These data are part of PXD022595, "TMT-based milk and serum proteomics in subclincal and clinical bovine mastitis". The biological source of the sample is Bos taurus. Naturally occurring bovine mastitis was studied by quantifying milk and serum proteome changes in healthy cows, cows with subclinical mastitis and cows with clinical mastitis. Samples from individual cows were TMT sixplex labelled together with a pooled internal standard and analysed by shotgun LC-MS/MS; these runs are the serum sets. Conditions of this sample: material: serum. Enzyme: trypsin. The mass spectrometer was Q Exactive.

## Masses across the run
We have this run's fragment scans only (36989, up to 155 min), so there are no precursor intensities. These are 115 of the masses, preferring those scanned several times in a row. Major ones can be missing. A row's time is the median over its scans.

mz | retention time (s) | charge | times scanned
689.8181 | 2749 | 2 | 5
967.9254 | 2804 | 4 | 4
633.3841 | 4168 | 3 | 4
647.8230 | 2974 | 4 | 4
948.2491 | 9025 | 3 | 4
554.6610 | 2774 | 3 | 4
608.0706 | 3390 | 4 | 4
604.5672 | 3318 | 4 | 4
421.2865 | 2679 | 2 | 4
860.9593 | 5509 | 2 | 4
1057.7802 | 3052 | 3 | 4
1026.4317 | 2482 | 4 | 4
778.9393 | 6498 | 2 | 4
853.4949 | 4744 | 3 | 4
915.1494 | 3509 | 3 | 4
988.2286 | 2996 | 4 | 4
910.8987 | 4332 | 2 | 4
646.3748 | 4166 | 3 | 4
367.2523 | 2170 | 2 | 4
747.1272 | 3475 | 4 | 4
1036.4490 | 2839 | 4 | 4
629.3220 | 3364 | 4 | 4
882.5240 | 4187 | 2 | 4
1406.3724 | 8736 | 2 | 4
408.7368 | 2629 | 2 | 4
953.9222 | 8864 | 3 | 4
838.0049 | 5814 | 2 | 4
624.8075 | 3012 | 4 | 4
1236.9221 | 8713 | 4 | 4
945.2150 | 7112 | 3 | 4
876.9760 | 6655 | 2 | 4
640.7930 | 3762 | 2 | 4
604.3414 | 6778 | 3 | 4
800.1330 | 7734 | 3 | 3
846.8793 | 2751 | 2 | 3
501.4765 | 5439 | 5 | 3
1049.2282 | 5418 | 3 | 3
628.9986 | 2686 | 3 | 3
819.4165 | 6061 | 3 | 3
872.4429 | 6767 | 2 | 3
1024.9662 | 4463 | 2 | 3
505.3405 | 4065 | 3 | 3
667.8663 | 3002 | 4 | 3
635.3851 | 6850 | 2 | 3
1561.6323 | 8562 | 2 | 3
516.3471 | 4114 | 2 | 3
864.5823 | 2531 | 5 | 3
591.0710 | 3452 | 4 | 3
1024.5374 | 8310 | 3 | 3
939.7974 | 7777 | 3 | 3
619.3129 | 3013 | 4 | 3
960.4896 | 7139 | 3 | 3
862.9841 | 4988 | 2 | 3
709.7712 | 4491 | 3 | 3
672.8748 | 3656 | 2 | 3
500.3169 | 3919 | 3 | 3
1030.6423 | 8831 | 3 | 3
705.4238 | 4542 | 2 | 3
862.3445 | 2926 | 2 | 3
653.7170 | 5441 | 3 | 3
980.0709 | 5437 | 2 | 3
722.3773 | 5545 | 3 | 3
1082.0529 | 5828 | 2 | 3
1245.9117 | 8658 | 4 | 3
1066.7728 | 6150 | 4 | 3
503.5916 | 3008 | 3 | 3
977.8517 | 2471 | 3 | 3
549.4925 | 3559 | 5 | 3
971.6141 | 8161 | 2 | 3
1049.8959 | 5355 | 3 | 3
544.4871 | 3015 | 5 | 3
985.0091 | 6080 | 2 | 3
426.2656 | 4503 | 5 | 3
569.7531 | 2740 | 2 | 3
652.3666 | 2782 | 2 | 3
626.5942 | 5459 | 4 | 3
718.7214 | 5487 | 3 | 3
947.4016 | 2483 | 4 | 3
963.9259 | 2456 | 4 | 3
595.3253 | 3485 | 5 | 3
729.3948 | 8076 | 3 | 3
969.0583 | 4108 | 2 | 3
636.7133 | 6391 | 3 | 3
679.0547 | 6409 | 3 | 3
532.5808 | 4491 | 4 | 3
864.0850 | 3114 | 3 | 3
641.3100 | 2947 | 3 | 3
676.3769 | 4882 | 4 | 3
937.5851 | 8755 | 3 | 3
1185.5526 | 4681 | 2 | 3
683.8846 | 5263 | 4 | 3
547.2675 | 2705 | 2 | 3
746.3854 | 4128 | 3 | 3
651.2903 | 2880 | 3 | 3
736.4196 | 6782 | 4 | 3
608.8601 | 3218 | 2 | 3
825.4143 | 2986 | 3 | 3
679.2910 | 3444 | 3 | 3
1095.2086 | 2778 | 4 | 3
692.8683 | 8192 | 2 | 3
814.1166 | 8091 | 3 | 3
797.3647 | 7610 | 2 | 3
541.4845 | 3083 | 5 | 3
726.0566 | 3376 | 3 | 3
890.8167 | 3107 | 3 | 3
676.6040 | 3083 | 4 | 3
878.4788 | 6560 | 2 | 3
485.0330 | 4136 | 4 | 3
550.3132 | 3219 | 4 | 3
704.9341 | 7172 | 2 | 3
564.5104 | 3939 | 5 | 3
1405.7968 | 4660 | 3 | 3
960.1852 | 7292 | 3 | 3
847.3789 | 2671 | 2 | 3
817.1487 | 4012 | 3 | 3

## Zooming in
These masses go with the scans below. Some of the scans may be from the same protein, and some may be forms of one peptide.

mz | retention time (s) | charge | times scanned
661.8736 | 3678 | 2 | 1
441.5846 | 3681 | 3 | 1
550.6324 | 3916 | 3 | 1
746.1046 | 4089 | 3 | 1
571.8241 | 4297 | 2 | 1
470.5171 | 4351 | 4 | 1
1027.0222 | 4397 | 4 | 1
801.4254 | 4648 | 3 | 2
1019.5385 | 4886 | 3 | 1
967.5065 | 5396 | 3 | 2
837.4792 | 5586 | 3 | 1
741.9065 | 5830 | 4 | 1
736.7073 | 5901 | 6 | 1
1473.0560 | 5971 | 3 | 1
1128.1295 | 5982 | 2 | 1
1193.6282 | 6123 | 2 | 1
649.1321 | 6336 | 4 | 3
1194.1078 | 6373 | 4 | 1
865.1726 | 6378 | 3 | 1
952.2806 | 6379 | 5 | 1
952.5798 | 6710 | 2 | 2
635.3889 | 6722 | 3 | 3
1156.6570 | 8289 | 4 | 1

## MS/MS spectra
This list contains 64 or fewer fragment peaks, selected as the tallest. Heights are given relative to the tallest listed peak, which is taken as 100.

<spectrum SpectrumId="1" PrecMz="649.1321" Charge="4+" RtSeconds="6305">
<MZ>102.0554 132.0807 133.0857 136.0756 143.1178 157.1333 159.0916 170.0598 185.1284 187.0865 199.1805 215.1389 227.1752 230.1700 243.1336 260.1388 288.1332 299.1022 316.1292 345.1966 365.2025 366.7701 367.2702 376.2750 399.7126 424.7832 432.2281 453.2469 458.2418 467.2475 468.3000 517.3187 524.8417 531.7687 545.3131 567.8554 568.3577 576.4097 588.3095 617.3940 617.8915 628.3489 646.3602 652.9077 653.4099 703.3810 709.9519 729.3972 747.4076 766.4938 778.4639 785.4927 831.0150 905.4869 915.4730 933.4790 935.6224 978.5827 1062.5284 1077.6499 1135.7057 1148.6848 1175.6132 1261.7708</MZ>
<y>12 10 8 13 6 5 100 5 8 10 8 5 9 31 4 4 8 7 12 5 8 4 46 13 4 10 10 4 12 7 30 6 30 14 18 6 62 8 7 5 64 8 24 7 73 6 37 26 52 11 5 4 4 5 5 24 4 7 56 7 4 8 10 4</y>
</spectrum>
Top candidate: (tmt)-DSITTWEILAVSLSDK(tmt)K(tmt)
Confidence in the match: 99%
Source protein: Complement C3 (C3, Q2UVX4)
Peaks accounted for:
- y1, 376.2750
- y2(2+), 367.2702
- y3(2+), 424.7832
- y4(2+), 468.3000
- y5(2+), 524.8417
- y6, 1135.7057
- y6(2+), 568.3577
- y7(2+), 617.8915
- y8(2+), 653.4099
- y9(2+), 709.9519
- y10(2+), 766.4938
- y11(2+), 831.0150
- b1, 345.1966
- b2, 432.2281
- b3, 545.3131
- b4, 646.3602
- b5, 747.4076
- b6, 933.4790
- b7, 1062.5284
- b8, 1175.6132
- b4-18, 628.3489
- b5-18, 729.3972
- b6-18, 915.4730
- a3, 517.3187
- a6, 905.4869
- internal-LA-28, 157.1333
- internal-LA, 185.1284
- internal-IL-28, 199.1805
- internal-IT, 215.1389
- internal-IL, 227.1752
- internal-EI, 243.1336
- internal-TW-28, 260.1388
- internal-TW, 288.1332
- internal-WE, 316.1292
- imm E, 102.0554
- imm W, 159.0916
- tag ion, 230.1700

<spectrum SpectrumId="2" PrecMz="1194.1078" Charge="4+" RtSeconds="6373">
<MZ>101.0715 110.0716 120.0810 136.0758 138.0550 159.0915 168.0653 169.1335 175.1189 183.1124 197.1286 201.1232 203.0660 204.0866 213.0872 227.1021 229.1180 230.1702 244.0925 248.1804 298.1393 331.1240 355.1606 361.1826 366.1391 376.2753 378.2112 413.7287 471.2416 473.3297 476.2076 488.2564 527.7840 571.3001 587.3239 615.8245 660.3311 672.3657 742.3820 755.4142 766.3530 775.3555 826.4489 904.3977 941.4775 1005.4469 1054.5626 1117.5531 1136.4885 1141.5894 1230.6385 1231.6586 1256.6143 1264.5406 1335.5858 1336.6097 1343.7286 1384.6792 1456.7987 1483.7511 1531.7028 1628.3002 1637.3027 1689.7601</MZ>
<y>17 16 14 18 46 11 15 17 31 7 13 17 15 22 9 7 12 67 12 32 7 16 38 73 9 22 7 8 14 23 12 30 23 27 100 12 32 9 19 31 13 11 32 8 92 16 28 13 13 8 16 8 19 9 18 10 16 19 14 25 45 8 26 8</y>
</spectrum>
Top candidate: (tmt)-EEVPAADLSDQVP(ox)DTESETK(tmt)ILLQGTPVAQMTEDAIDGER with an M+1 precursor
Confidence in the match: 90%
Source protein: Complement C3 (C3, Q2UVX4)
Peaks accounted for:
- y1, 175.1189
- y3, 361.1826
- y4, 476.2076
- y6, 660.3311
- y7, 775.3555
- y8, 904.3977
- y9, 1005.4469
- y10, 1136.4885
- y11, 1264.5406
- y12, 1335.5858
- y14, 1531.7028
- y14(2+), 766.3530
- y16, 1689.7601
- b2, 488.2564
- b3, 587.3239
- b5, 755.4142
- b6, 826.4489
- b7, 941.4775
- b8, 1054.5626
- b9, 1141.5894
- b10, 1256.6143
- b11, 1384.6792
- b12, 1483.7511
- internal-VP-28, 169.1335
- internal-LS-18, 183.1124
- internal-VP, 197.1286
- internal-LS, 201.1232
- internal-SD, 203.0660
- internal-EV, 229.1180
- internal-DQ, 244.0925
- internal-SDQ, 331.1240
- internal-PAAD, 355.1606
- imm Q, 101.0715
- tag ion, 230.1702

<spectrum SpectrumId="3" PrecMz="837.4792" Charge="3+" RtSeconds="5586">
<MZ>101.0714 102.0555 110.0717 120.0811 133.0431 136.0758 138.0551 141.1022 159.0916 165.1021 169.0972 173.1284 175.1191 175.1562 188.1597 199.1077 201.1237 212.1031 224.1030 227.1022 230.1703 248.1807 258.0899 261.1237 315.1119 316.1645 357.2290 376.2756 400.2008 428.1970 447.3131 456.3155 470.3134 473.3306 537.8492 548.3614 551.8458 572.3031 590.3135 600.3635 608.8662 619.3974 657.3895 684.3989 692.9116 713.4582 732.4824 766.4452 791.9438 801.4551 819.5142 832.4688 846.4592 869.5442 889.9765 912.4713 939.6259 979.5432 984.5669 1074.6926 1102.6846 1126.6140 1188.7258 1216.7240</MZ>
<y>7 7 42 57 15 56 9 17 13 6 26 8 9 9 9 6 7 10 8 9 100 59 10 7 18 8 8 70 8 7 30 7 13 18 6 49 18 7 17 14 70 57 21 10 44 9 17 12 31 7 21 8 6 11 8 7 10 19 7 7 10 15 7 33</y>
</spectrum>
Top candidate: (tmt)-VRVELLYNPAFC(cam)SLATAK(tmt)
Confidence in the match: 99%
Source protein: Complement C3 (C3, Q2UVX4)
Peaks accounted for:
- y1, 376.2756
- y2, 447.3131
- y3, 548.3614
- y4, 619.3974
- y5, 732.4824
- y6, 819.5142
- y7, 979.5432
- y8, 1126.6140
- b4, 713.4582
- b4(2+), 357.2290
- b6, 939.6259
- b6(2+), 470.3134
- b7, 1102.6846
- b7(2+), 551.8458
- b8, 1216.7240
- b8(2+), 608.8662
- b9(2+), 657.3895
- b10(2+), 692.9116
- b11(2+), 766.4452
- b12(2+), 846.4592
- b13(2+), 889.9765
- b10-17(2+), 684.3989
- a7, 1074.6926
- a8, 1188.7258
- internal-PA-28, 141.1022
- internal-PA, 169.0972
- internal-SL-28, 173.1284
- internal-SL, 201.1237
- internal-NP, 212.1031
- internal-PAF, 316.1645
- imm E, 102.0555
- imm F, 120.0811
- imm C(cam), 133.0431
- imm Y, 136.0758
- tag ion, 230.1703

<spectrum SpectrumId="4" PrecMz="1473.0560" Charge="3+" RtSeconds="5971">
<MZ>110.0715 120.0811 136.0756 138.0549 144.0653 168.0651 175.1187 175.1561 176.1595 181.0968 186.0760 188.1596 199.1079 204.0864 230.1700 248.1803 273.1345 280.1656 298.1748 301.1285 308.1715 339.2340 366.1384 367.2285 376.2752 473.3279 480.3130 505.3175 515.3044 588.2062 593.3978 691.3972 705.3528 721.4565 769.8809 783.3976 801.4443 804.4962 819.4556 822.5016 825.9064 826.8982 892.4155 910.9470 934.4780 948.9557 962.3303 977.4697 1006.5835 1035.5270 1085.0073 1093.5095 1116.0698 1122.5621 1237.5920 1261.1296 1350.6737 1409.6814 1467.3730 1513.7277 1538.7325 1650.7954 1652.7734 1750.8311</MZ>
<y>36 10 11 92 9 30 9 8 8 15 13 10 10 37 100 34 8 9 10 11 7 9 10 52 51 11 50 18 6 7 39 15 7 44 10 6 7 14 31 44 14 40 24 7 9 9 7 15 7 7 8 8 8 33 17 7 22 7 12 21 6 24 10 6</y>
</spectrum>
Top candidate: (tmt)-HLIQTPSGC(cam)GEQ(deam)NMIGMTPTVIAVHYLDSTDQWEK(tmt) with an M+1 precursor
Confidence in the match: 45%
Alternative assignments: (tmt)-HLIQTPSGC(cam)GEQN(deam)MIGMTPTVIAVHYLDSTDQWEK(tmt) with an M+1 precursor, probability 40%
Source protein: Complement C3 (C3, Q2UVX4)
Fragments explained for the leading candidate:
- y1, 376.2752
- y2, 505.3175
- y3, 691.3972
- y4, 819.4556
- y5, 934.4780
- y6, 1035.5270
- y7, 1122.5621
- y8, 1237.5920
- y9, 1350.6737
- y10, 1513.7277
- y11, 1650.7954
- y11(2+), 825.9064
- y13(2+), 910.9470
- y17(2+), 1116.0698
- b1, 367.2285
- b2, 480.3130
- b3, 593.3978
- b4, 721.4565
- b5, 822.5016
- b7, 1006.5835
- b11, 1409.6814
- b11(2+), 705.3528
- b12, 1538.7325
- b12(2+), 769.8809
- b13, 1652.7734
- b13(2+), 826.8982
- b14(2+), 892.4155
- b15(2+), 948.9557
- b16(2+), 977.4697
- b18(2+), 1093.5095
- y4-18, 801.4443
- b5-18, 804.4962
- b18-17(2+), 1085.0073
- a1, 339.2340
- internal-TP-18, 181.0968
- internal-TP, 199.1079
- internal-HY-28, 273.1345
- internal-PTV-18, 280.1656
- internal-PTV, 298.1748
- internal-HY, 301.1285
- internal-AVH, 308.1715
- internal-PSGC(cam)GE, 588.2062
- imm H, 110.0715
- imm Y, 136.0756
- tag ion, 230.1700

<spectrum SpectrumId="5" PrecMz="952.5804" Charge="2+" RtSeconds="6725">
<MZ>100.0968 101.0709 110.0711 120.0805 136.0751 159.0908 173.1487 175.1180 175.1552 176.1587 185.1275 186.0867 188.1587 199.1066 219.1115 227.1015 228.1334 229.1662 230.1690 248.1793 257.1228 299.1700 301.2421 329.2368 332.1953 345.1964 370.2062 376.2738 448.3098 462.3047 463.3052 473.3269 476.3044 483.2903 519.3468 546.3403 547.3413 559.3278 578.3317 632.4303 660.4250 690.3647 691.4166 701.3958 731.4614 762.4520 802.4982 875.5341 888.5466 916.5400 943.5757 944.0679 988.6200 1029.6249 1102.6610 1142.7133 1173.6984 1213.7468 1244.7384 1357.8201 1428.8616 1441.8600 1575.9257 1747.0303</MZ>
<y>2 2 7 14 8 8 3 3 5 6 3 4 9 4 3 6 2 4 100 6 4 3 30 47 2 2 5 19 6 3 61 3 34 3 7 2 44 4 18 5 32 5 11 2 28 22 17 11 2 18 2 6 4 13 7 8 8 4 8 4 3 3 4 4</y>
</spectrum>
Top candidate: (tmt)-VFALAANLIAIDSK(tmt)
Confidence in the match: 99%
Source protein: Complement C3 (C3, Q2UVX4)
Peaks accounted for:
- y1, 376.2738
- y2, 463.3052
- y3, 578.3317
- y4, 691.4166
- y5, 762.4520
- y6, 875.5341
- y7, 988.6200
- y8, 1102.6610
- y9, 1173.6984
- y10, 1244.7384
- y11, 1357.8201
- y12, 1428.8616
- y13, 1575.9257
- b1, 329.2368
- b2, 476.3044
- b3, 547.3413
- b4, 660.4250
- b5, 731.4614
- b6, 802.4982
- b7, 916.5400
- b8, 1029.6249
- b9, 1142.7133
- b10, 1213.7468
- b12, 1441.8600
- a1, 301.2421
- a2, 448.3098
- a3, 519.3468
- a4, 632.4303
- a7, 888.5466
- prec-18(2+), 943.5757
- prec-17(2+), 944.0679
- internal-AL, 185.1275
- internal-AN, 186.0867
- internal-FA, 219.1115
- internal-NL, 228.1334
- internal-AAN, 257.1228
- internal-ANL, 299.1700
- internal-FAL, 332.1953
- internal-LAAN, 370.2062
- imm F, 120.0805
- tag ion, 230.1690

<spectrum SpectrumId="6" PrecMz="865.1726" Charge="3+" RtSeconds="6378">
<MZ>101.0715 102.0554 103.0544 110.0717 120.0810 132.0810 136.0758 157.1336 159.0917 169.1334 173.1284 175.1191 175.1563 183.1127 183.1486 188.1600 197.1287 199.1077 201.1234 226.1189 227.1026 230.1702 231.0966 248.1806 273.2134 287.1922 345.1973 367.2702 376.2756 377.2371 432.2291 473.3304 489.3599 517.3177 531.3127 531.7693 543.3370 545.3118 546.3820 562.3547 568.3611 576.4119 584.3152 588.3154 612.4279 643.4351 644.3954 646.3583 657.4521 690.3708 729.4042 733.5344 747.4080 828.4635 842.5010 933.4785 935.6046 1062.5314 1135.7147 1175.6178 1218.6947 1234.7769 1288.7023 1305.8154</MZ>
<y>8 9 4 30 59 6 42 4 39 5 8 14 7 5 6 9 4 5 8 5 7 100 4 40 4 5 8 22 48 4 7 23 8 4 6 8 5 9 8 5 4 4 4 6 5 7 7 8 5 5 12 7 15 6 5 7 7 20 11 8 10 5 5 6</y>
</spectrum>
Same neutral mass as scan 1, at another charge. Shared peaks include scan 1's b4, b5, b7, b8, y1, y2(2+), y6 and y6(2+).
Top candidate: (tmt)-DSITTWEILAVSLSDK(tmt)K(tmt)
Confidence in the match: 99%
Source protein: Complement C3 (C3, Q2UVX4)
Peaks accounted for:
- y1, 376.2756
- y2, 733.5344
- y2(2+), 367.2702
- y6, 1135.7147
- y6(2+), 568.3611
- y7, 1234.7769
- y8, 1305.8154
- b1, 345.1973
- b2, 432.2291
- b3, 545.3118
- b4, 646.3583
- b5, 747.4080
- b7, 1062.5314
- b8, 1175.6178
- b9, 1288.7023
- b5-18, 729.4042
- a3, 517.3177
- imm E, 102.0554
- imm W, 159.0917
- tag ion, 230.1702

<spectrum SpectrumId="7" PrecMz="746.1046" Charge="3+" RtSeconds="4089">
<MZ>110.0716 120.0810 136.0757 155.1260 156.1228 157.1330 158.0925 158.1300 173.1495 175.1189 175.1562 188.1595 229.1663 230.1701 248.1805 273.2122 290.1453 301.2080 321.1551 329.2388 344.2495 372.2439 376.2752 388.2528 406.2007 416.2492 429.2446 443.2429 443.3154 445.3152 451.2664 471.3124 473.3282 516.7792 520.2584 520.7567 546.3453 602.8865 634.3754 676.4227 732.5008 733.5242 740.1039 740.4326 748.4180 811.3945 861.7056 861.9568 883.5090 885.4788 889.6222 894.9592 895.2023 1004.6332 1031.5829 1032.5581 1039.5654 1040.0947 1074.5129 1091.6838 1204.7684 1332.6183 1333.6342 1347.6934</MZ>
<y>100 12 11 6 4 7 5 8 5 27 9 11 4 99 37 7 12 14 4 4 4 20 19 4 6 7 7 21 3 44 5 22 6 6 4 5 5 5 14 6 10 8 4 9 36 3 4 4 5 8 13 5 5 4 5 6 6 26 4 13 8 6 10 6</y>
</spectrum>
Top candidate: (tmt)-AAVYNHFISDGVK(tmt)K(tmt)
Confidence in the match: 99%
Source protein: Complement C3 (C3, Q2UVX4)
Peaks accounted for:
- y1, 376.2752
- y4, 889.6222
- y4(2+), 445.3152
- y6, 1091.6838
- y6(2+), 546.3453
- y7, 1204.7684
- y7(2+), 602.8865
- y8(2+), 676.4227
- y11(2+), 883.5090
- b1, 301.2080
- b2, 372.2439
- b3, 471.3124
- b4, 634.3754
- b5, 748.4180
- b6, 885.4788
- b6(2+), 443.2429
- b7, 1032.5581
- b7(2+), 516.7792
- b10, 1347.6934
- a1, 273.2122
- a2, 344.2495
- a3, 443.3154
- prec-18(3+), 740.1039
- prec-17(3+), 740.4326
- imm H, 110.0716
- imm F, 120.0810
- imm Y, 136.0757
- tag ion, 230.1701

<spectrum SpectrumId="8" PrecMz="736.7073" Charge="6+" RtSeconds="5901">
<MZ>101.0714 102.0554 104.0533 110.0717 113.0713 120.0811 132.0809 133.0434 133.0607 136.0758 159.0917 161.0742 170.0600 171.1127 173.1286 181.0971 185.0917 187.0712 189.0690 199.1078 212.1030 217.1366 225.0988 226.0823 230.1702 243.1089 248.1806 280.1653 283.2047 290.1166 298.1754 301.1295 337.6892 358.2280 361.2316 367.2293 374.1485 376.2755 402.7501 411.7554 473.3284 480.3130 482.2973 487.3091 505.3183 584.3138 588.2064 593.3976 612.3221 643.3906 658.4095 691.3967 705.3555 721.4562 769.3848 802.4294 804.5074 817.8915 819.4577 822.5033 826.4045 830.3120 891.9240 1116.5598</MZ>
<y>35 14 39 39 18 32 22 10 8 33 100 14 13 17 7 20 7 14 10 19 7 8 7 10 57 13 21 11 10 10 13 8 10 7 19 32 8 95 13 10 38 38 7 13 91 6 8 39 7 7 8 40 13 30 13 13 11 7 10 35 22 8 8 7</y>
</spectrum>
Top candidate: (tmt)-HLIQTPSGC(cam)GEQNMIGMTPTVIAVHYLDSTDQWEK(tmt)
Confidence in the match: 90%
Source protein: Complement C3 (C3, Q2UVX4)
Peaks accounted for:
- y1, 376.2755
- y2, 505.3183
- y3, 691.3967
- y4, 819.4577
- b1, 367.2293
- b2, 480.3130
- b3, 593.3976
- b4, 721.4562
- b4(2+), 361.2316
- b5, 822.5033
- b5(2+), 411.7554
- b9(2+), 612.3221
- b11(2+), 705.3555
- b12(2+), 769.3848
- b13(2+), 826.4045
- b14(2+), 891.9240
- y2-18, 487.3091
- y3-17(2+), 337.6892
- y4-17, 802.4294
- b5-18(2+), 402.7501
- b13-17(2+), 817.8915
- internal-GM-28, 161.0742
- internal-IG, 171.1127
- internal-TP-18, 181.0971
- internal-PS, 185.0917
- internal-GE, 187.0712
- internal-GM, 189.0690
- internal-TP, 199.1078
- internal-QN, 243.1089
- internal-PTV-18, 280.1653
- internal-GMT, 290.1166
- internal-PTV, 298.1754
- internal-HY, 301.1295
- internal-QNM, 374.1485
- internal-PTVIA, 482.2973
- internal-PSGC(cam)GE, 588.2064
- imm Q, 101.0714
- imm E, 102.0554
- imm M, 104.0533
- imm H, 110.0717
- imm C(cam), 133.0434
- imm Y, 136.0758
- imm W, 159.0917
- tag ion, 230.1702

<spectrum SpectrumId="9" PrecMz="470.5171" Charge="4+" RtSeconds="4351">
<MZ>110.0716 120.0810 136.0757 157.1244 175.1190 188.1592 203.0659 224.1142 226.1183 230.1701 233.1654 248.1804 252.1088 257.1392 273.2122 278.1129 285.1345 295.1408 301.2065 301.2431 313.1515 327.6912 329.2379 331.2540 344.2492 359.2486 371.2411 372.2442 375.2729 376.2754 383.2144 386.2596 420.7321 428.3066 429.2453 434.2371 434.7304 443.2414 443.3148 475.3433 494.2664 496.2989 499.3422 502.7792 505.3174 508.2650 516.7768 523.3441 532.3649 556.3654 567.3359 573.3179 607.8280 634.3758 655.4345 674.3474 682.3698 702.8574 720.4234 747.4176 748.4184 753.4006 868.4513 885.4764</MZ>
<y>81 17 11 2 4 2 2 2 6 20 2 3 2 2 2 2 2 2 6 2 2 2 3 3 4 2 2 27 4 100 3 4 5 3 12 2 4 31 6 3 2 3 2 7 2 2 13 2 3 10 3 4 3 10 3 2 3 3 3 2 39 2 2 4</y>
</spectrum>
Compared with scan 7, the neutral mass is about 357.25 Da lighter. The peaks in common include scan 7's b1, b2, b4, b5, b6, b6(2+), b7(2+) and y1. Moved by the same mass: that scan's y4 to 532.3649 (y3 here).
Top candidate: (tmt)-AAVYNHFISDGVK(tmt)
Confidence in the match: 99%
Source protein: Complement C3 (C3, Q2UVX4)
Peaks accounted for:
- y1, 376.2754
- y2, 475.3433
- y3, 532.3649
- b1, 301.2065
- b2, 372.2442
- b4, 634.3758
- b5, 748.4184
- b6, 885.4764
- b6(2+), 443.2414
- b7(2+), 516.7768
- b8(2+), 573.3179
- b10(2+), 674.3474
- b11(2+), 702.8574
- y1-17, 359.2486
- b6-17, 868.4513
- b6-18(2+), 434.2371
- b6-17(2+), 434.7304
- b7-17(2+), 508.2650
- b9-18(2+), 607.8280
- a1, 273.2122
- a2, 344.2492
- a3, 443.3148
- a5, 720.4234
- internal-SD, 203.0659
- internal-NH-28, 224.1142
- internal-NH, 252.1088
- internal-HF-28, 257.1392
- internal-YN, 278.1129
- internal-HF, 285.1345
- imm H, 110.0716
- imm F, 120.0810
- imm Y, 136.0757
- tag ion, 230.1701

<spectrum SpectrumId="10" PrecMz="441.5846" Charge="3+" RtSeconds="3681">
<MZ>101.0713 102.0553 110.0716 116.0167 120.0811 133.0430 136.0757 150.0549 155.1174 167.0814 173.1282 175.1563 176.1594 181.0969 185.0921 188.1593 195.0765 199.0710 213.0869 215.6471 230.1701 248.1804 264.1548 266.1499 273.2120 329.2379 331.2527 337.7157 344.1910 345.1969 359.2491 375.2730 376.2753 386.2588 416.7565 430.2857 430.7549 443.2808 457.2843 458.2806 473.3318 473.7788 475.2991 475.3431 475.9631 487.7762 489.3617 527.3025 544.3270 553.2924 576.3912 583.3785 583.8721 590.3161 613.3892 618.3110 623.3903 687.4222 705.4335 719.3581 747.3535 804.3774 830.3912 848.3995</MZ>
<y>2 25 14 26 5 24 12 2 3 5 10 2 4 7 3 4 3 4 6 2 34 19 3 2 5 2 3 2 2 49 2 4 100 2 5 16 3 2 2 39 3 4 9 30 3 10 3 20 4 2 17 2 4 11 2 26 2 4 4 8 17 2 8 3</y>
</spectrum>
Top candidate: (tmt)-DLC(cam)ETVK(tmt)
Confidence in the match: 99%
Source protein: Complement C3 (C3, Q2UVX4)
Peaks accounted for:
- y1, 376.2753
- y2, 475.3431
- y3, 576.3912
- y4, 705.4335
- b1, 345.1969
- b2, 458.2806
- b3, 618.3110
- b4, 747.3535
- b5, 848.3995
- y1-17, 359.2491
- y4-18, 687.4222
- b5-18, 830.3912
- a2, 430.2857
- a3, 590.3161
- a4, 719.3581
- imm E, 102.0553
- imm C(cam), 133.0430
- tag ion, 230.1701

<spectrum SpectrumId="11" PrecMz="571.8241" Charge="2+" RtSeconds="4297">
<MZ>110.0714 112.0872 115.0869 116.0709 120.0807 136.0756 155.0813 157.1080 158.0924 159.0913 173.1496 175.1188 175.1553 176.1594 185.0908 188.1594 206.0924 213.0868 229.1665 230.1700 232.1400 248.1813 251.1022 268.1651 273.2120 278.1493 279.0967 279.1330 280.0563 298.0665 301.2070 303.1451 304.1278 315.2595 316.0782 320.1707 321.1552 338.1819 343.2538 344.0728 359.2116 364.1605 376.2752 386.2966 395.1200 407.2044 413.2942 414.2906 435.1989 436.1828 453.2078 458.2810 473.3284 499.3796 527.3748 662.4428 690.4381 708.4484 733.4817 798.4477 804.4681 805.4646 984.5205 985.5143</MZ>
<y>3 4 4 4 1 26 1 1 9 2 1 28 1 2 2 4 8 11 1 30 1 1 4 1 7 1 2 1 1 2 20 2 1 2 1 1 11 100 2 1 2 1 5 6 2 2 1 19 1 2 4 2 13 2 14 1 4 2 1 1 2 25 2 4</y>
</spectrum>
Top candidate: (tmt)-AILYN(deam)YR
Confidence in the match: 99%
Source protein: Complement C3 (C3, Q2UVX4)
Peaks accounted for:
- y1, 175.1188
- y2, 338.1819
- y3, 453.2078
- b1, 301.2070
- b2, 414.2906
- b3, 527.3748
- b4, 690.4381
- b5, 805.4646
- y1-18, 157.1080
- y1-17, 158.0924
- y2-18, 320.1707
- y2-17, 321.1552
- y3-18, 435.1989
- y3-17, 436.1828
- a1, 273.2120
- a2, 386.2966
- a3, 499.3796
- a4, 662.4428
- internal-YN(deam)-28, 251.1022
- internal-YN(deam), 279.0967
- imm R-17, 112.0872
- imm Y, 136.0756
- tag ion, 230.1700

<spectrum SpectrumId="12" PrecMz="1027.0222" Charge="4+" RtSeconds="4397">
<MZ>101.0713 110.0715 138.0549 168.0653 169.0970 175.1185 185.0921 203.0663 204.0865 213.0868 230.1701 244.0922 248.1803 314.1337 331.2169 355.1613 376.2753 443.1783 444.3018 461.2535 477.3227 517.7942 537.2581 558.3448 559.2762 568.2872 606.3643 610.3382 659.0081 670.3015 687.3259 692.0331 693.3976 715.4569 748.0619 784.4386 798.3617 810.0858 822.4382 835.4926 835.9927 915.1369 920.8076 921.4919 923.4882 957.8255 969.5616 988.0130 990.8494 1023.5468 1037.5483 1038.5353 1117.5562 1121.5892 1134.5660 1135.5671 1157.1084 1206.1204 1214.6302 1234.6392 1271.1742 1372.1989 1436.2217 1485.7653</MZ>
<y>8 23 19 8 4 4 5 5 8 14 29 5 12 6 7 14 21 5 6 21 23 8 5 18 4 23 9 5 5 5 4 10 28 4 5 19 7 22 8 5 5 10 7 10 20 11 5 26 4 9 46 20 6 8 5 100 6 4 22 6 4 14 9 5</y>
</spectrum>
Top candidate: (tmt)-TLNPEHLGQGGVQREEVPAADLSDQVPDTESETK(tmt)
Confidence in the match: 99%
Source protein: Complement C3 (C3, Q2UVX4)
Peaks accounted for:
- y1, 376.2753
- y2, 477.3227
- y3, 606.3643
- y4, 693.3976
- y5, 822.4382
- y6, 923.4882
- y8, 1135.5671
- y8(2+), 568.2872
- y9, 1234.6392
- b1, 331.2169
- b2, 444.3018
- b3, 558.3448
- b5, 784.4386
- b6, 921.4919
- b6(2+), 461.2535
- b7(2+), 517.7942
- b9(2+), 610.3382
- b16(2+), 988.0130
- b16(3+), 659.0081
- b17(2+), 1037.5483
- b17(3+), 692.0331
- b19(2+), 1121.5892
- b19(3+), 748.0619
- b20(2+), 1157.1084
- b21(2+), 1214.6302
- b21(3+), 810.0858
- b22(2+), 1271.1742
- b24(2+), 1372.1989
- b24(3+), 915.1369
- b25(2+), 1436.2217
- b25(3+), 957.8255
- b26(2+), 1485.7653
- b26(3+), 990.8494
- y8-18, 1117.5562
- y8-18(2+), 559.2762
- b21-17(2+), 1206.1204
- internal-PA, 169.0970
- internal-PD-28, 185.0921
- internal-SD, 203.0663
- internal-PD, 213.0868
- internal-DQ, 244.0922
- internal-PDT, 314.1337
- internal-PAAD, 355.1613
- internal-PDTE, 443.1783
- imm Q, 101.0713
- imm H, 110.0715
- tag ion, 230.1701

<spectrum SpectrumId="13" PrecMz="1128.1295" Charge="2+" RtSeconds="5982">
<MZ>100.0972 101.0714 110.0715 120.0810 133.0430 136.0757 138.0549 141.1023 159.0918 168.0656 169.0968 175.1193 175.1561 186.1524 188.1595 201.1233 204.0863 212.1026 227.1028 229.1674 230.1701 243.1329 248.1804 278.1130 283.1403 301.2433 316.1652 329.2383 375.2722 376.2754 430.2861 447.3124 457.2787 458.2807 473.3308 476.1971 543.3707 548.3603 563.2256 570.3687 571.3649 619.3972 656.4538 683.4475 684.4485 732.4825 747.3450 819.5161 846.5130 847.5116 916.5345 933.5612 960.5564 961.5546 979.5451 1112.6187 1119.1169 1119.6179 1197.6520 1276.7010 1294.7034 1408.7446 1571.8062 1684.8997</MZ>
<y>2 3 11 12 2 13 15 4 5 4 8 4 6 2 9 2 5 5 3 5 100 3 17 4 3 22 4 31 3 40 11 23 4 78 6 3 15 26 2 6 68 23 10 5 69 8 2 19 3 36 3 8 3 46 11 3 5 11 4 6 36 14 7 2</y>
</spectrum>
Compared with scan 3, this peptide measures about 255.17 Da lighter. Shared peaks include that scan's y1, y2, y3, y4, y5, y6 and y7. Moved by the same mass: that scan's b4 to 458.2807 (b2 here), b6 to 684.4485 (b4 here), b7 to 847.5116 (b5 here), b8 to 961.5546 (b6 here).
Top candidate: (tmt)-VELLYNPAFC(cam)SLATAK(tmt)
Confidence in the match: 99%
Source protein: Complement C3 (C3, Q2UVX4)
Peaks accounted for:
- y1, 376.2754
- y2, 447.3124
- y3, 548.3603
- y4, 619.3972
- y5, 732.4825
- y6, 819.5161
- y7, 979.5451
- y9, 1197.6520
- y10, 1294.7034
- y11, 1408.7446
- y12, 1571.8062
- y13, 1684.8997
- b1, 329.2383
- b2, 458.2807
- b3, 571.3649
- b4, 684.4485
- b5, 847.5116
- b6, 961.5546
- b8-17, 1112.6187
- a1, 301.2433
- a2, 430.2861
- a3, 543.3707
- a4, 656.4538
- a6, 933.5612
- prec-18(2+), 1119.1169
- prec-17(2+), 1119.6179
- internal-PA-28, 141.1023
- internal-PA, 169.0968
- internal-SL, 201.1233
- internal-NP, 212.1026
- internal-EL, 243.1329
- internal-YN, 278.1130
- internal-NPA, 283.1403
- internal-PAF, 316.1652
- internal-PAFC(cam), 476.1971
- internal-PAFC(cam)S, 563.2256
- imm F, 120.0810
- imm C(cam), 133.0430
- imm Y, 136.0757
- tag ion, 230.1701

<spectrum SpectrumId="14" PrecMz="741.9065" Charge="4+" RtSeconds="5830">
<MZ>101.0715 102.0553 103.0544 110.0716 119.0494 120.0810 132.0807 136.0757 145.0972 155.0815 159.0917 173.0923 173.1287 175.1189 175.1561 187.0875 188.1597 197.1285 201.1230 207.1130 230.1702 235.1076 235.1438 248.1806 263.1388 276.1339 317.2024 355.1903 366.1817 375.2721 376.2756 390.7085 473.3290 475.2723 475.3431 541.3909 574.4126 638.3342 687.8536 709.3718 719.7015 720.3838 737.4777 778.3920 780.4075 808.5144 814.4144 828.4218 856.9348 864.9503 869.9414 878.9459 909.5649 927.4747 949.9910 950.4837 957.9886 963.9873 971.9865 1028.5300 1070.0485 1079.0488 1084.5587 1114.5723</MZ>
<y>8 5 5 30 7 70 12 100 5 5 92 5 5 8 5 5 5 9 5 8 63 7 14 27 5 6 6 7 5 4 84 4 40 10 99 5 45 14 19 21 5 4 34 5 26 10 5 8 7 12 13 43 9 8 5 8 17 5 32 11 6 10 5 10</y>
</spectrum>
Top candidate: (tmt)-SSAYAAFQYRPPSTWLTAYVVK(tmt)
Confidence in the match: 99%
Source protein: Complement C3 (C3, Q2UVX4)
Peaks accounted for:
- y1, 376.2756
- y2, 475.3431
- y3, 574.4126
- y4, 737.4777
- y5, 808.5144
- y6, 909.5649
- b1, 317.2024
- b3, 475.2723
- b4, 638.3342
- b5, 709.3718
- b6, 780.4075
- b7, 927.4747
- b10(2+), 687.8536
- b13(2+), 828.4218
- b14(2+), 878.9459
- b15(2+), 971.9865
- b16(2+), 1028.5300
- b17(2+), 1079.0488
- b18(2+), 1114.5723
- b14-18(2+), 869.9414
- b17-18(2+), 1070.0485
- internal-TA-28, 145.0972
- internal-TA-18, 155.0815
- internal-TA, 173.0923
- internal-AY-28, 207.1130
- internal-AY, 235.1076
- internal-YV-28, 235.1438
- internal-YV, 263.1388
- internal-FQ, 276.1339
- imm Q, 101.0715
- imm F, 120.0810
- imm Y, 136.0757
- imm W, 159.0917
- tag ion, 230.1702

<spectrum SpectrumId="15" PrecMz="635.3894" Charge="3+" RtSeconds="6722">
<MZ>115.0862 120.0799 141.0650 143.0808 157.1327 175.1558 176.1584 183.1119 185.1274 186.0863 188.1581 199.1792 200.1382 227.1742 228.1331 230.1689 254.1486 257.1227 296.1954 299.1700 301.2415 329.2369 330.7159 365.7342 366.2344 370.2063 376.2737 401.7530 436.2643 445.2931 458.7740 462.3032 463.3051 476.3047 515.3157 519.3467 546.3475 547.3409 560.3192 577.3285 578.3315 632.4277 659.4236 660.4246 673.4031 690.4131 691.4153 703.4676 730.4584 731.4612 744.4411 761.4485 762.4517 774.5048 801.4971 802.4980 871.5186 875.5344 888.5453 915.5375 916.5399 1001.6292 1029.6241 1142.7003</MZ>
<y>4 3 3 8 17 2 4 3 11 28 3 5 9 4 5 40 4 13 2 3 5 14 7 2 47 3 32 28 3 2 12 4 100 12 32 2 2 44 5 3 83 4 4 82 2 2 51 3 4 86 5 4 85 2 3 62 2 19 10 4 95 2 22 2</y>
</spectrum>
The same neutral mass as scan 5, in a different charge state and at about the same time. Shared peaks include that scan's b8, b9, y1, y2, y3, y4, y5 and y6.
Top candidate: (tmt)-VFALAANLIAIDSK(tmt)
Confidence in the match: 99%
Source protein: Complement C3 (C3, Q2UVX4)
Peaks accounted for:
- y1, 376.2737
- y2, 463.3051
- y3, 578.3315
- y4, 691.4153
- y5, 762.4517
- y6, 875.5344
- b1, 329.2369
- b2, 476.3047
- b3, 547.3409
- b4, 660.4246
- b5, 731.4612
- b6, 802.4980
- b7, 916.5399
- b8, 1029.6241
- b9, 1142.7003
- y2-18, 445.2931
- y3-18, 560.3192
- y4-18, 673.4031
- y5-18, 744.4411
- a1, 301.2415
- a3, 519.3467
- a4, 632.4277
- a5, 703.4676
- a6, 774.5048
- a7, 888.5453
- a8, 1001.6292
- internal-AA-28, 115.0862
- internal-AA, 143.0808
- internal-AL-28, 157.1327
- internal-AL, 185.1274
- internal-AN, 186.0863
- internal-LI-28, 199.1792
- internal-NL-28, 200.1382
- internal-LI, 227.1742
- internal-NL, 228.1331
- internal-AAN, 257.1227
- internal-ANL, 299.1700
- internal-LAAN, 370.2063
- imm F, 120.0799
- tag ion, 230.1689

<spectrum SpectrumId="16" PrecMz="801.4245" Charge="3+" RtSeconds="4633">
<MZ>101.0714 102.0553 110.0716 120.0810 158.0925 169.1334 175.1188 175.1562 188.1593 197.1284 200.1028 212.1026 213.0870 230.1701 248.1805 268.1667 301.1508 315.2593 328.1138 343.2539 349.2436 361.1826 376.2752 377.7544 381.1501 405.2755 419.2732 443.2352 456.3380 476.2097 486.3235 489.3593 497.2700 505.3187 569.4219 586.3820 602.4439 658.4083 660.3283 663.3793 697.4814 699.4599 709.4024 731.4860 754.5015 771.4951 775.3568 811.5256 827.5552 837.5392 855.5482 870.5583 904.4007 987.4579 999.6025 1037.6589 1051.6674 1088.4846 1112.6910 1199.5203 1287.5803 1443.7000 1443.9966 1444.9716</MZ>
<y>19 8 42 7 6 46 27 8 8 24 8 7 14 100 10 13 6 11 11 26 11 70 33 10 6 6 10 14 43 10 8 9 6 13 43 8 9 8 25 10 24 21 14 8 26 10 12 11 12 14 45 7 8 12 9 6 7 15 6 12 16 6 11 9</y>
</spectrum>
Top candidate: (tmt)-ILLQGTPVAQM(ox)TEDAIDGER
Confidence in the match: 90%
Source protein: Complement C3 (C3, Q2UVX4)
Peaks accounted for:
- y1, 175.1188
- y3, 361.1826
- y4, 476.2097
- y6, 660.3283
- y7, 775.3568
- y8, 904.4007
- b1, 343.2539
- b2, 456.3380
- b3, 569.4219
- b4, 697.4814
- b5, 754.5015
- b6, 855.5482
- b8, 1051.6674
- y1-17, 158.0925
- y10-64, 1088.4846
- y12-64, 1287.5803
- b6-18, 837.5392
- a1, 315.2593
- a6, 827.5552
- internal-PVA, 268.1667
- imm Q, 101.0714
- imm E, 102.0553
- tag ion, 230.1701

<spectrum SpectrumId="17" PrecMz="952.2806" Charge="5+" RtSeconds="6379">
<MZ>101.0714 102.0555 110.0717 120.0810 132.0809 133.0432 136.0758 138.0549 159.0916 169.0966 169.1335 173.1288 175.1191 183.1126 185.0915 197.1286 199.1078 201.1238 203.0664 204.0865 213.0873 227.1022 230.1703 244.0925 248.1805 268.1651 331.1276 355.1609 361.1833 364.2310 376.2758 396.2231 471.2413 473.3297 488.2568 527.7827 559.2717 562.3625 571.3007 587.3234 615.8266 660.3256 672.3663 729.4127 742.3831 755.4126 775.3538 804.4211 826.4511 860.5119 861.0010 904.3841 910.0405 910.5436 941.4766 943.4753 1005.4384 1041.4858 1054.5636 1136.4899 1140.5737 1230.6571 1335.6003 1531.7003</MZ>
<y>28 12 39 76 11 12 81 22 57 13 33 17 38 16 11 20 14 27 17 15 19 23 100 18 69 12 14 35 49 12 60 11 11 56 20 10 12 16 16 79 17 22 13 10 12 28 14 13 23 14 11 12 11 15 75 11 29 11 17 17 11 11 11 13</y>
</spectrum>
Top candidate: (tmt)-EEVPAADLSDQVPDTESETK(tmt)ILLQGTPVAQMTEDAIDGER with an M+1 precursor
Confidence in the match: 85%
Alternative assignments: other, probability 15%
Source protein: Complement C3 (C3, Q2UVX4)
Peaks accounted for:
- y1, 175.1191
- y3, 361.1833
- y6, 660.3256
- y7, 775.3538
- y9, 1005.4384
- y10, 1136.4899
- y12, 1335.6003
- y14, 1531.7003
- b2, 488.2568
- b3, 587.3234
- b5, 755.4126
- b6, 826.4511
- b7, 941.4766
- b8, 1054.5636
- internal-VPA, 268.1651
- internal-PAAD, 355.1609
- internal-PVAQ, 396.2231
- imm Q, 101.0714
- imm E, 102.0555
- tag ion, 230.1703

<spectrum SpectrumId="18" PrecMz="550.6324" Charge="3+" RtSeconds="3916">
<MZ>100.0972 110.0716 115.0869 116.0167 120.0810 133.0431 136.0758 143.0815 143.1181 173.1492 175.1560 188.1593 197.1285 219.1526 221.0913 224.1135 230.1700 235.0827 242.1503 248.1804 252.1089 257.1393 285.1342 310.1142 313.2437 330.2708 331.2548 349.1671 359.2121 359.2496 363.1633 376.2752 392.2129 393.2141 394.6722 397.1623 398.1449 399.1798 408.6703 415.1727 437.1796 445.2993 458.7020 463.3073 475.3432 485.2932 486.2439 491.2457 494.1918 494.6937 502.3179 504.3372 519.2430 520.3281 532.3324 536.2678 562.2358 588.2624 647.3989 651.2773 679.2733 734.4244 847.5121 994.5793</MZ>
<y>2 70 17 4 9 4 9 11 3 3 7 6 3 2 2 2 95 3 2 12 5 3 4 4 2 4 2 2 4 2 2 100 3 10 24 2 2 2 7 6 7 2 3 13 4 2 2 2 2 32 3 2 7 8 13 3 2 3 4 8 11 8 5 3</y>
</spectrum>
Against scan 9, this peptide measures about 229.16 Da lighter. The peaks in common include that scan's y1 and y2. Shifted by that mass: that scan's b2 to 143.0815.
Top candidate: AAVYNHFISDGVK(tmt)
Confidence in the match: 99%
Source protein: Complement C3 (C3, Q2UVX4)
Peaks accounted for:
- y1, 376.2752
- y2, 475.3432
- y4, 647.3989
- y5, 734.4244
- y6, 847.5121
- y7, 994.5793
- b2, 143.0815
- b3, 242.1503
- y1-17, 359.2496
- a2, 115.0869
- internal-NH-28, 224.1135
- internal-NH, 252.1089
- internal-HF-28, 257.1393
- internal-HF, 285.1342
- internal-NHF, 399.1798
- internal-YNH, 415.1727
- imm H, 110.0716
- imm F, 120.0810
- imm Y, 136.0758
- tag ion, 230.1700

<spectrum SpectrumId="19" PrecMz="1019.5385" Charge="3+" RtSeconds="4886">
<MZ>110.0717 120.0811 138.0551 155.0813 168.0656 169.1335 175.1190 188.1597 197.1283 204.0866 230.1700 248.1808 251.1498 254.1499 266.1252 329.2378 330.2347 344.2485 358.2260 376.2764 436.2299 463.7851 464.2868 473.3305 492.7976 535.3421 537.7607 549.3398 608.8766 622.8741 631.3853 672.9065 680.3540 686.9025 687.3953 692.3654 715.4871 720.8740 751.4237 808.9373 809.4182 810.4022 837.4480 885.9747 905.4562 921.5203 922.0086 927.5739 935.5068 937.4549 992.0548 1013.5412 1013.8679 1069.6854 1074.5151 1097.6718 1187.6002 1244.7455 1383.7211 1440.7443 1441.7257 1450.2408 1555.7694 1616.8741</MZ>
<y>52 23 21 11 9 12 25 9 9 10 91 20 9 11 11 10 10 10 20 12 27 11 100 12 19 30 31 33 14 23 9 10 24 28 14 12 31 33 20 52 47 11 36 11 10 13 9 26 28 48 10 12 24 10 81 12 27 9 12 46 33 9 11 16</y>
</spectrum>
Top candidate: (tmt)-QK(tmt)PDGIFQEDGPVIHQEMIGGFR
Confidence in the match: 99%
Source protein: Complement C3 (C3, Q2UVX4)
Peaks accounted for:
- y1, 175.1190
- y4, 436.2299
- y6, 680.3540
- y8, 937.4549
- y9, 1074.5151
- y9(2+), 537.7607
- y10, 1187.6002
- y12, 1383.7211
- y12(2+), 692.3654
- y13, 1440.7443
- y13(2+), 720.8740
- y14, 1555.7694
- b1, 358.2260
- b2, 715.4871
- b4, 927.5739
- b4(2+), 464.2868
- b5(2+), 492.7976
- b6, 1097.6718
- b6(2+), 549.3398
- b7, 1244.7455
- b7(2+), 622.8741
- b8(2+), 686.9025
- b9(2+), 751.4237
- b10, 1616.8741
- b10(2+), 808.9373
- b11(2+), 837.4480
- b12(2+), 885.9747
- b13(2+), 935.5068
- b14(2+), 992.0548
- a1, 330.2347
- prec-18(3+), 1013.5412
- prec-17(3+), 1013.8679
- internal-GP, 155.0813
- internal-PV-28, 169.1335
- internal-PV, 197.1283
- internal-IH, 251.1498
- internal-GPV, 254.1499
- internal-HQ, 266.1252
- imm H, 110.0717
- imm F, 120.0811
- tag ion, 230.1700

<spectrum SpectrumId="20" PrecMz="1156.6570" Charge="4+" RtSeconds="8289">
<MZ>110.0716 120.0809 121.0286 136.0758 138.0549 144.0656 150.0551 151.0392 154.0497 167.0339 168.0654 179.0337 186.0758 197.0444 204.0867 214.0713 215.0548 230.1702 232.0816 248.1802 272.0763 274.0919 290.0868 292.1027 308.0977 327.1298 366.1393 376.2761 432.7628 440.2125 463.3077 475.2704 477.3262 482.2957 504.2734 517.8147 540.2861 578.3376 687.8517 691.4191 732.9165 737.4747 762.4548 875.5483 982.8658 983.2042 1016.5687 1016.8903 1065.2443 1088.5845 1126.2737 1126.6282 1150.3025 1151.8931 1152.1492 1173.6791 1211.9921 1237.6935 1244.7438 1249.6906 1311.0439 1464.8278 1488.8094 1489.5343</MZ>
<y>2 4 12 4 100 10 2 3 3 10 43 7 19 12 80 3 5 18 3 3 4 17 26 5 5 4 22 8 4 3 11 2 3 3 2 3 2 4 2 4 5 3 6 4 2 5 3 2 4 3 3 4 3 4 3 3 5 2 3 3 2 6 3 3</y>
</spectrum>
Top candidate: (tmt)-SSAYAAFQYRPPSTWLTAYVVK(tmt)VFALAANLIAIDSK(tmt) with an M+3 precursor
Confidence in the match: 90%
Source protein: Complement C3 (C3, Q2UVX4)
Peaks accounted for:
- y1, 376.2761
- y2, 463.3077
- y3, 578.3376
- y4, 691.4191
- y5, 762.4548
- y6, 875.5483
- y10, 1244.7438
- b3, 475.2704
- b10(2+), 687.8517
- b22(3+), 982.8658
- b25(3+), 1088.5845
- b26(3+), 1126.2737
- imm F, 120.0809
- imm Y, 136.0758
- tag ion, 230.1702
- b22(3+)+i, 983.2042

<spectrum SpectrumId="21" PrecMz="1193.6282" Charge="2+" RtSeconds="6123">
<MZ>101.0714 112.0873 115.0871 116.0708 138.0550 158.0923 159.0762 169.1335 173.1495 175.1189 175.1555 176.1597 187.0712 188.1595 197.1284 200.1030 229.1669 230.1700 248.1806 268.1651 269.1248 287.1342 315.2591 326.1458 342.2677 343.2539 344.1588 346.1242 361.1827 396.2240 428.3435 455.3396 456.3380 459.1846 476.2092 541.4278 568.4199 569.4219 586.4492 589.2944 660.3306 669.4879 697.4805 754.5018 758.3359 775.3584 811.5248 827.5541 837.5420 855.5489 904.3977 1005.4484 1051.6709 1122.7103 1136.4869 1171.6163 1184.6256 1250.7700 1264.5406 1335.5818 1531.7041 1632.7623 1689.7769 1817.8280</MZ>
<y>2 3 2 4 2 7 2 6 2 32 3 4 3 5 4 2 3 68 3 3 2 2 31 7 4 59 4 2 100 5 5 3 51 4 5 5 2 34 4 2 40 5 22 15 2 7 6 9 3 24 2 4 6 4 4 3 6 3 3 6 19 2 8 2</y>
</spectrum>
Relative to scan 16, this peptide measures about 16.01 Da lighter. The peaks in common include that scan's b6, b8, y1, y3, y4, y6, y7 and y8.
Top candidate: (tmt)-ILLQGTPVAQMTEDAIDGER
Confidence in the match: 99%
Source protein: Complement C3 (C3, Q2UVX4)
Peaks accounted for:
- y1, 175.1189
- y3, 361.1827
- y4, 476.2092
- y5, 589.2944
- y6, 660.3306
- y7, 775.3584
- y8, 904.3977
- y9, 1005.4484
- y10, 1136.4869
- y11, 1264.5406
- y12, 1335.5818
- y14, 1531.7041
- y15, 1632.7623
- y16, 1689.7769
- y17, 1817.8280
- b1, 343.2539
- b2, 456.3380
- b3, 569.4219
- b4, 697.4805
- b5, 754.5018
- b6, 855.5489
- b8, 1051.6709
- b9, 1122.7103
- b10, 1250.7700
- y1-17, 158.0923
- y2-17, 287.1342
- y3-17, 344.1588
- y4-17, 459.1846
- y7-17, 758.3359
- b6-18, 837.5420
- a1, 315.2591
- a2, 428.3435
- a3, 541.4278
- a4, 669.4879
- a6, 827.5541
- prec-18(2+), 1184.6256
- internal-GT, 159.0762
- internal-PV-28, 169.1335
- internal-DA, 187.0712
- internal-PV, 197.1284
- internal-AQ, 200.1030
- internal-PVA, 268.1651
- internal-TED, 346.1242
- internal-PVAQ, 396.2240
- imm Q, 101.0714
- imm R-17, 112.0873
- tag ion, 230.1700

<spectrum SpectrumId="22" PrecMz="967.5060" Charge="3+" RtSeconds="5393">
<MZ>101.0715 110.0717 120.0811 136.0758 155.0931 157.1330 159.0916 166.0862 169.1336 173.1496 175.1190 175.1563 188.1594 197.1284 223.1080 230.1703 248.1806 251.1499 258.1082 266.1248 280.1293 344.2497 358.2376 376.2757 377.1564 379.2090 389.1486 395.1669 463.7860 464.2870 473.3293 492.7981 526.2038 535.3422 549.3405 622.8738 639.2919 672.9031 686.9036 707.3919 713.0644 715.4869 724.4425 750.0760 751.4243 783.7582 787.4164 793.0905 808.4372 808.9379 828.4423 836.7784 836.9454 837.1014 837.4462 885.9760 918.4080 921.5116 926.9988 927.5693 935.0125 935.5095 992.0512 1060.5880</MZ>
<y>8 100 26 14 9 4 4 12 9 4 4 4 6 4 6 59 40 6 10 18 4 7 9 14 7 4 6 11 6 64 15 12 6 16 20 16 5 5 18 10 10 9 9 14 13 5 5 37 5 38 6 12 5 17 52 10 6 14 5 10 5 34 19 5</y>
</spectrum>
Against scan 19, the neutral mass is about 156.10 Da lighter. Shared peaks include that scan's b7(2+), b8(2+), b9(2+), b10(2+), b11(2+), b12(2+), b13(2+) and b14(2+). Shifted by that mass: scan 19's y4 to 280.1293 (y3 here), y9 to 918.4080 (y8 here).
Top candidate: (tmt)-QK(tmt)PDGIFQEDGPVIHQEMIGGF
Confidence in the match: 99%
Source protein: Complement C3 (C3, Q2UVX4)
Peaks accounted for:
- y1, 166.0862
- y2, 223.1080
- y3, 280.1293
- y8, 918.4080
- b2, 715.4869
- b4, 927.5693
- b4(2+), 464.2870
- b5(2+), 492.7981
- b6(2+), 549.3405
- b7(2+), 622.8738
- b8(2+), 686.9036
- b9(2+), 751.4243
- b10(2+), 808.9379
- b11(2+), 837.4462
- b12(2+), 885.9760
- b13(2+), 935.5095
- b14(2+), 992.0512
- b15(2+), 1060.5880
- b11-18(2+), 828.4423
- b13-17(2+), 926.9988
- internal-PV-28, 169.1336
- internal-PV, 197.1284
- internal-IH, 251.1499
- internal-QE, 258.1082
- internal-HQ, 266.1248
- internal-HQE-18, 377.1564
- internal-IHQ, 379.2090
- internal-QEM, 389.1486
- internal-HQE, 395.1669
- imm Q, 101.0715
- imm H, 110.0717
- imm F, 120.0811
- tag ion, 230.1703

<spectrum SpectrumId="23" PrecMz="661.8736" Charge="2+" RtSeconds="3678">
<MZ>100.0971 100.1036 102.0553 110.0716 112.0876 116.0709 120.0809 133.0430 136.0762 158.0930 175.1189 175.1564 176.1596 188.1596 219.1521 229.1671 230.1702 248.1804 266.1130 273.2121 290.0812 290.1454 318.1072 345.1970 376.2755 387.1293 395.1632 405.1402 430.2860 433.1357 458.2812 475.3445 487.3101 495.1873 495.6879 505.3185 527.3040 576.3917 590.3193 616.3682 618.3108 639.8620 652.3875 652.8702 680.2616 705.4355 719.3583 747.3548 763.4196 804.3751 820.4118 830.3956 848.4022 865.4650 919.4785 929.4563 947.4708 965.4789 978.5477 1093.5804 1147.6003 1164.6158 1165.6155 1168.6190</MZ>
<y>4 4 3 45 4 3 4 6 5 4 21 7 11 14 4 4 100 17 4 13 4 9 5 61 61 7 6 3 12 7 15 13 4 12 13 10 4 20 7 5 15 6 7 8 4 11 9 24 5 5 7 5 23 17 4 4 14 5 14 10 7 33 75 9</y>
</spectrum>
The same neutral mass as scan 10, at another charge and at about the same time. The peaks in common include scan 10's b2, b3, b4, b5, y1, y2, y3 and y4.
Top candidate: (tmt)-DLC(cam)ETVK(tmt)
Confidence in the match: 99%
Source protein: Complement C3 (C3, Q2UVX4)
Peaks accounted for:
- y1, 376.2755
- y2, 475.3445
- y3, 576.3917
- y4, 705.4355
- y5, 865.4650
- y6, 978.5477
- b1, 345.1970
- b2, 458.2812
- b3, 618.3108
- b4, 747.3548
- b5, 848.4022
- b6, 947.4708
- b5-18, 830.3956
- b6-18, 929.4563
- a2, 430.2860
- a3, 590.3193
- a4, 719.3583
- a5, 820.4118
- a6, 919.4785
- prec-18(2+), 652.8702
- imm E, 102.0553
- imm C(cam), 133.0430
- tag ion, 230.1702

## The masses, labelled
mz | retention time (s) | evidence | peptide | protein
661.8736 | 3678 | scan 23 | (tmt)-DLC(cam)ETVK(tmt) | C3
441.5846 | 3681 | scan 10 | (tmt)-DLC(cam)ETVK(tmt) | C3
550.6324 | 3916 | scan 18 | AAVYNHFISDGVK(tmt) | C3
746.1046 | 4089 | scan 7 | (tmt)-AAVYNHFISDGVK(tmt)K(tmt) | C3
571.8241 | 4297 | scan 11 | (tmt)-AILYN(deam)YR | C3
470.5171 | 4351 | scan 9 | (tmt)-AAVYNHFISDGVK(tmt) | C3
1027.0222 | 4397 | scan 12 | (tmt)-TLNPEHLGQGGVQREEVPAADLSDQVPDTESETK(tmt) | C3
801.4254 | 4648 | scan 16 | (tmt)-ILLQGTPVAQM(ox)TEDAIDGER | C3
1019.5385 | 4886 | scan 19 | (tmt)-QK(tmt)PDGIFQEDGPVIHQEMIGGFR | C3
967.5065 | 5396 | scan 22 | (tmt)-QK(tmt)PDGIFQEDGPVIHQEMIGGF | C3
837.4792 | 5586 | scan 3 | (tmt)-VRVELLYNPAFC(cam)SLATAK(tmt) | C3
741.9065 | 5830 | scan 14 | (tmt)-SSAYAAFQYRPPSTWLTAYVVK(tmt) | C3
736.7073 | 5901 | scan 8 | (tmt)-HLIQTPSGC(cam)GEQNMIGMTPTVIAVHYLDSTDQWEK(tmt) | C3
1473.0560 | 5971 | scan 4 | (tmt)-HLIQTPSGC(cam)GEQ(deam)NMIGMTPTVIAVHYLDSTDQWEK(tmt) with an M+1 precursor (uncertain) | C3
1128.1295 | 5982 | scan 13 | (tmt)-VELLYNPAFC(cam)SLATAK(tmt) | C3
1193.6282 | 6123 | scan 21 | (tmt)-ILLQGTPVAQMTEDAIDGER | C3
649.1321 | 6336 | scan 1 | (tmt)-DSITTWEILAVSLSDK(tmt)K(tmt) | C3
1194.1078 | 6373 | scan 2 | (tmt)-EEVPAADLSDQVP(ox)DTESETK(tmt)ILLQGTPVAQMTEDAIDGER with an M+1 precursor | C3
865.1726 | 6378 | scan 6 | (tmt)-DSITTWEILAVSLSDK(tmt)K(tmt) | C3
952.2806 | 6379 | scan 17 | (tmt)-EEVPAADLSDQVPDTESETK(tmt)ILLQGTPVAQMTEDAIDGER with an M+1 precursor | C3
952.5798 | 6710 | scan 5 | (tmt)-VFALAANLIAIDSK(tmt) | C3
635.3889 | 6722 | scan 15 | (tmt)-VFALAANLIAIDSK(tmt) | C3
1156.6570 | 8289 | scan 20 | (tmt)-SSAYAAFQYRPPSTWLTAYVVK(tmt)VFALAANLIAIDSK(tmt) with an M+3 precursor | C3

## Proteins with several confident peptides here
- Scans 1, 2, 3, 4, 5, 6, 7, 8, 9, 10, 11, 12, 13, 14, 15, 16, 17, 18, 19, 20, 21, 22 and 23: 16 peptides of Complement C3 (C3, Q2UVX4). These scans cover residues 796-812, 848-854, 861-878, 913-926, 945-998, 1001-1035, 1062-1104 and 1111-1133 of its 1661 residues.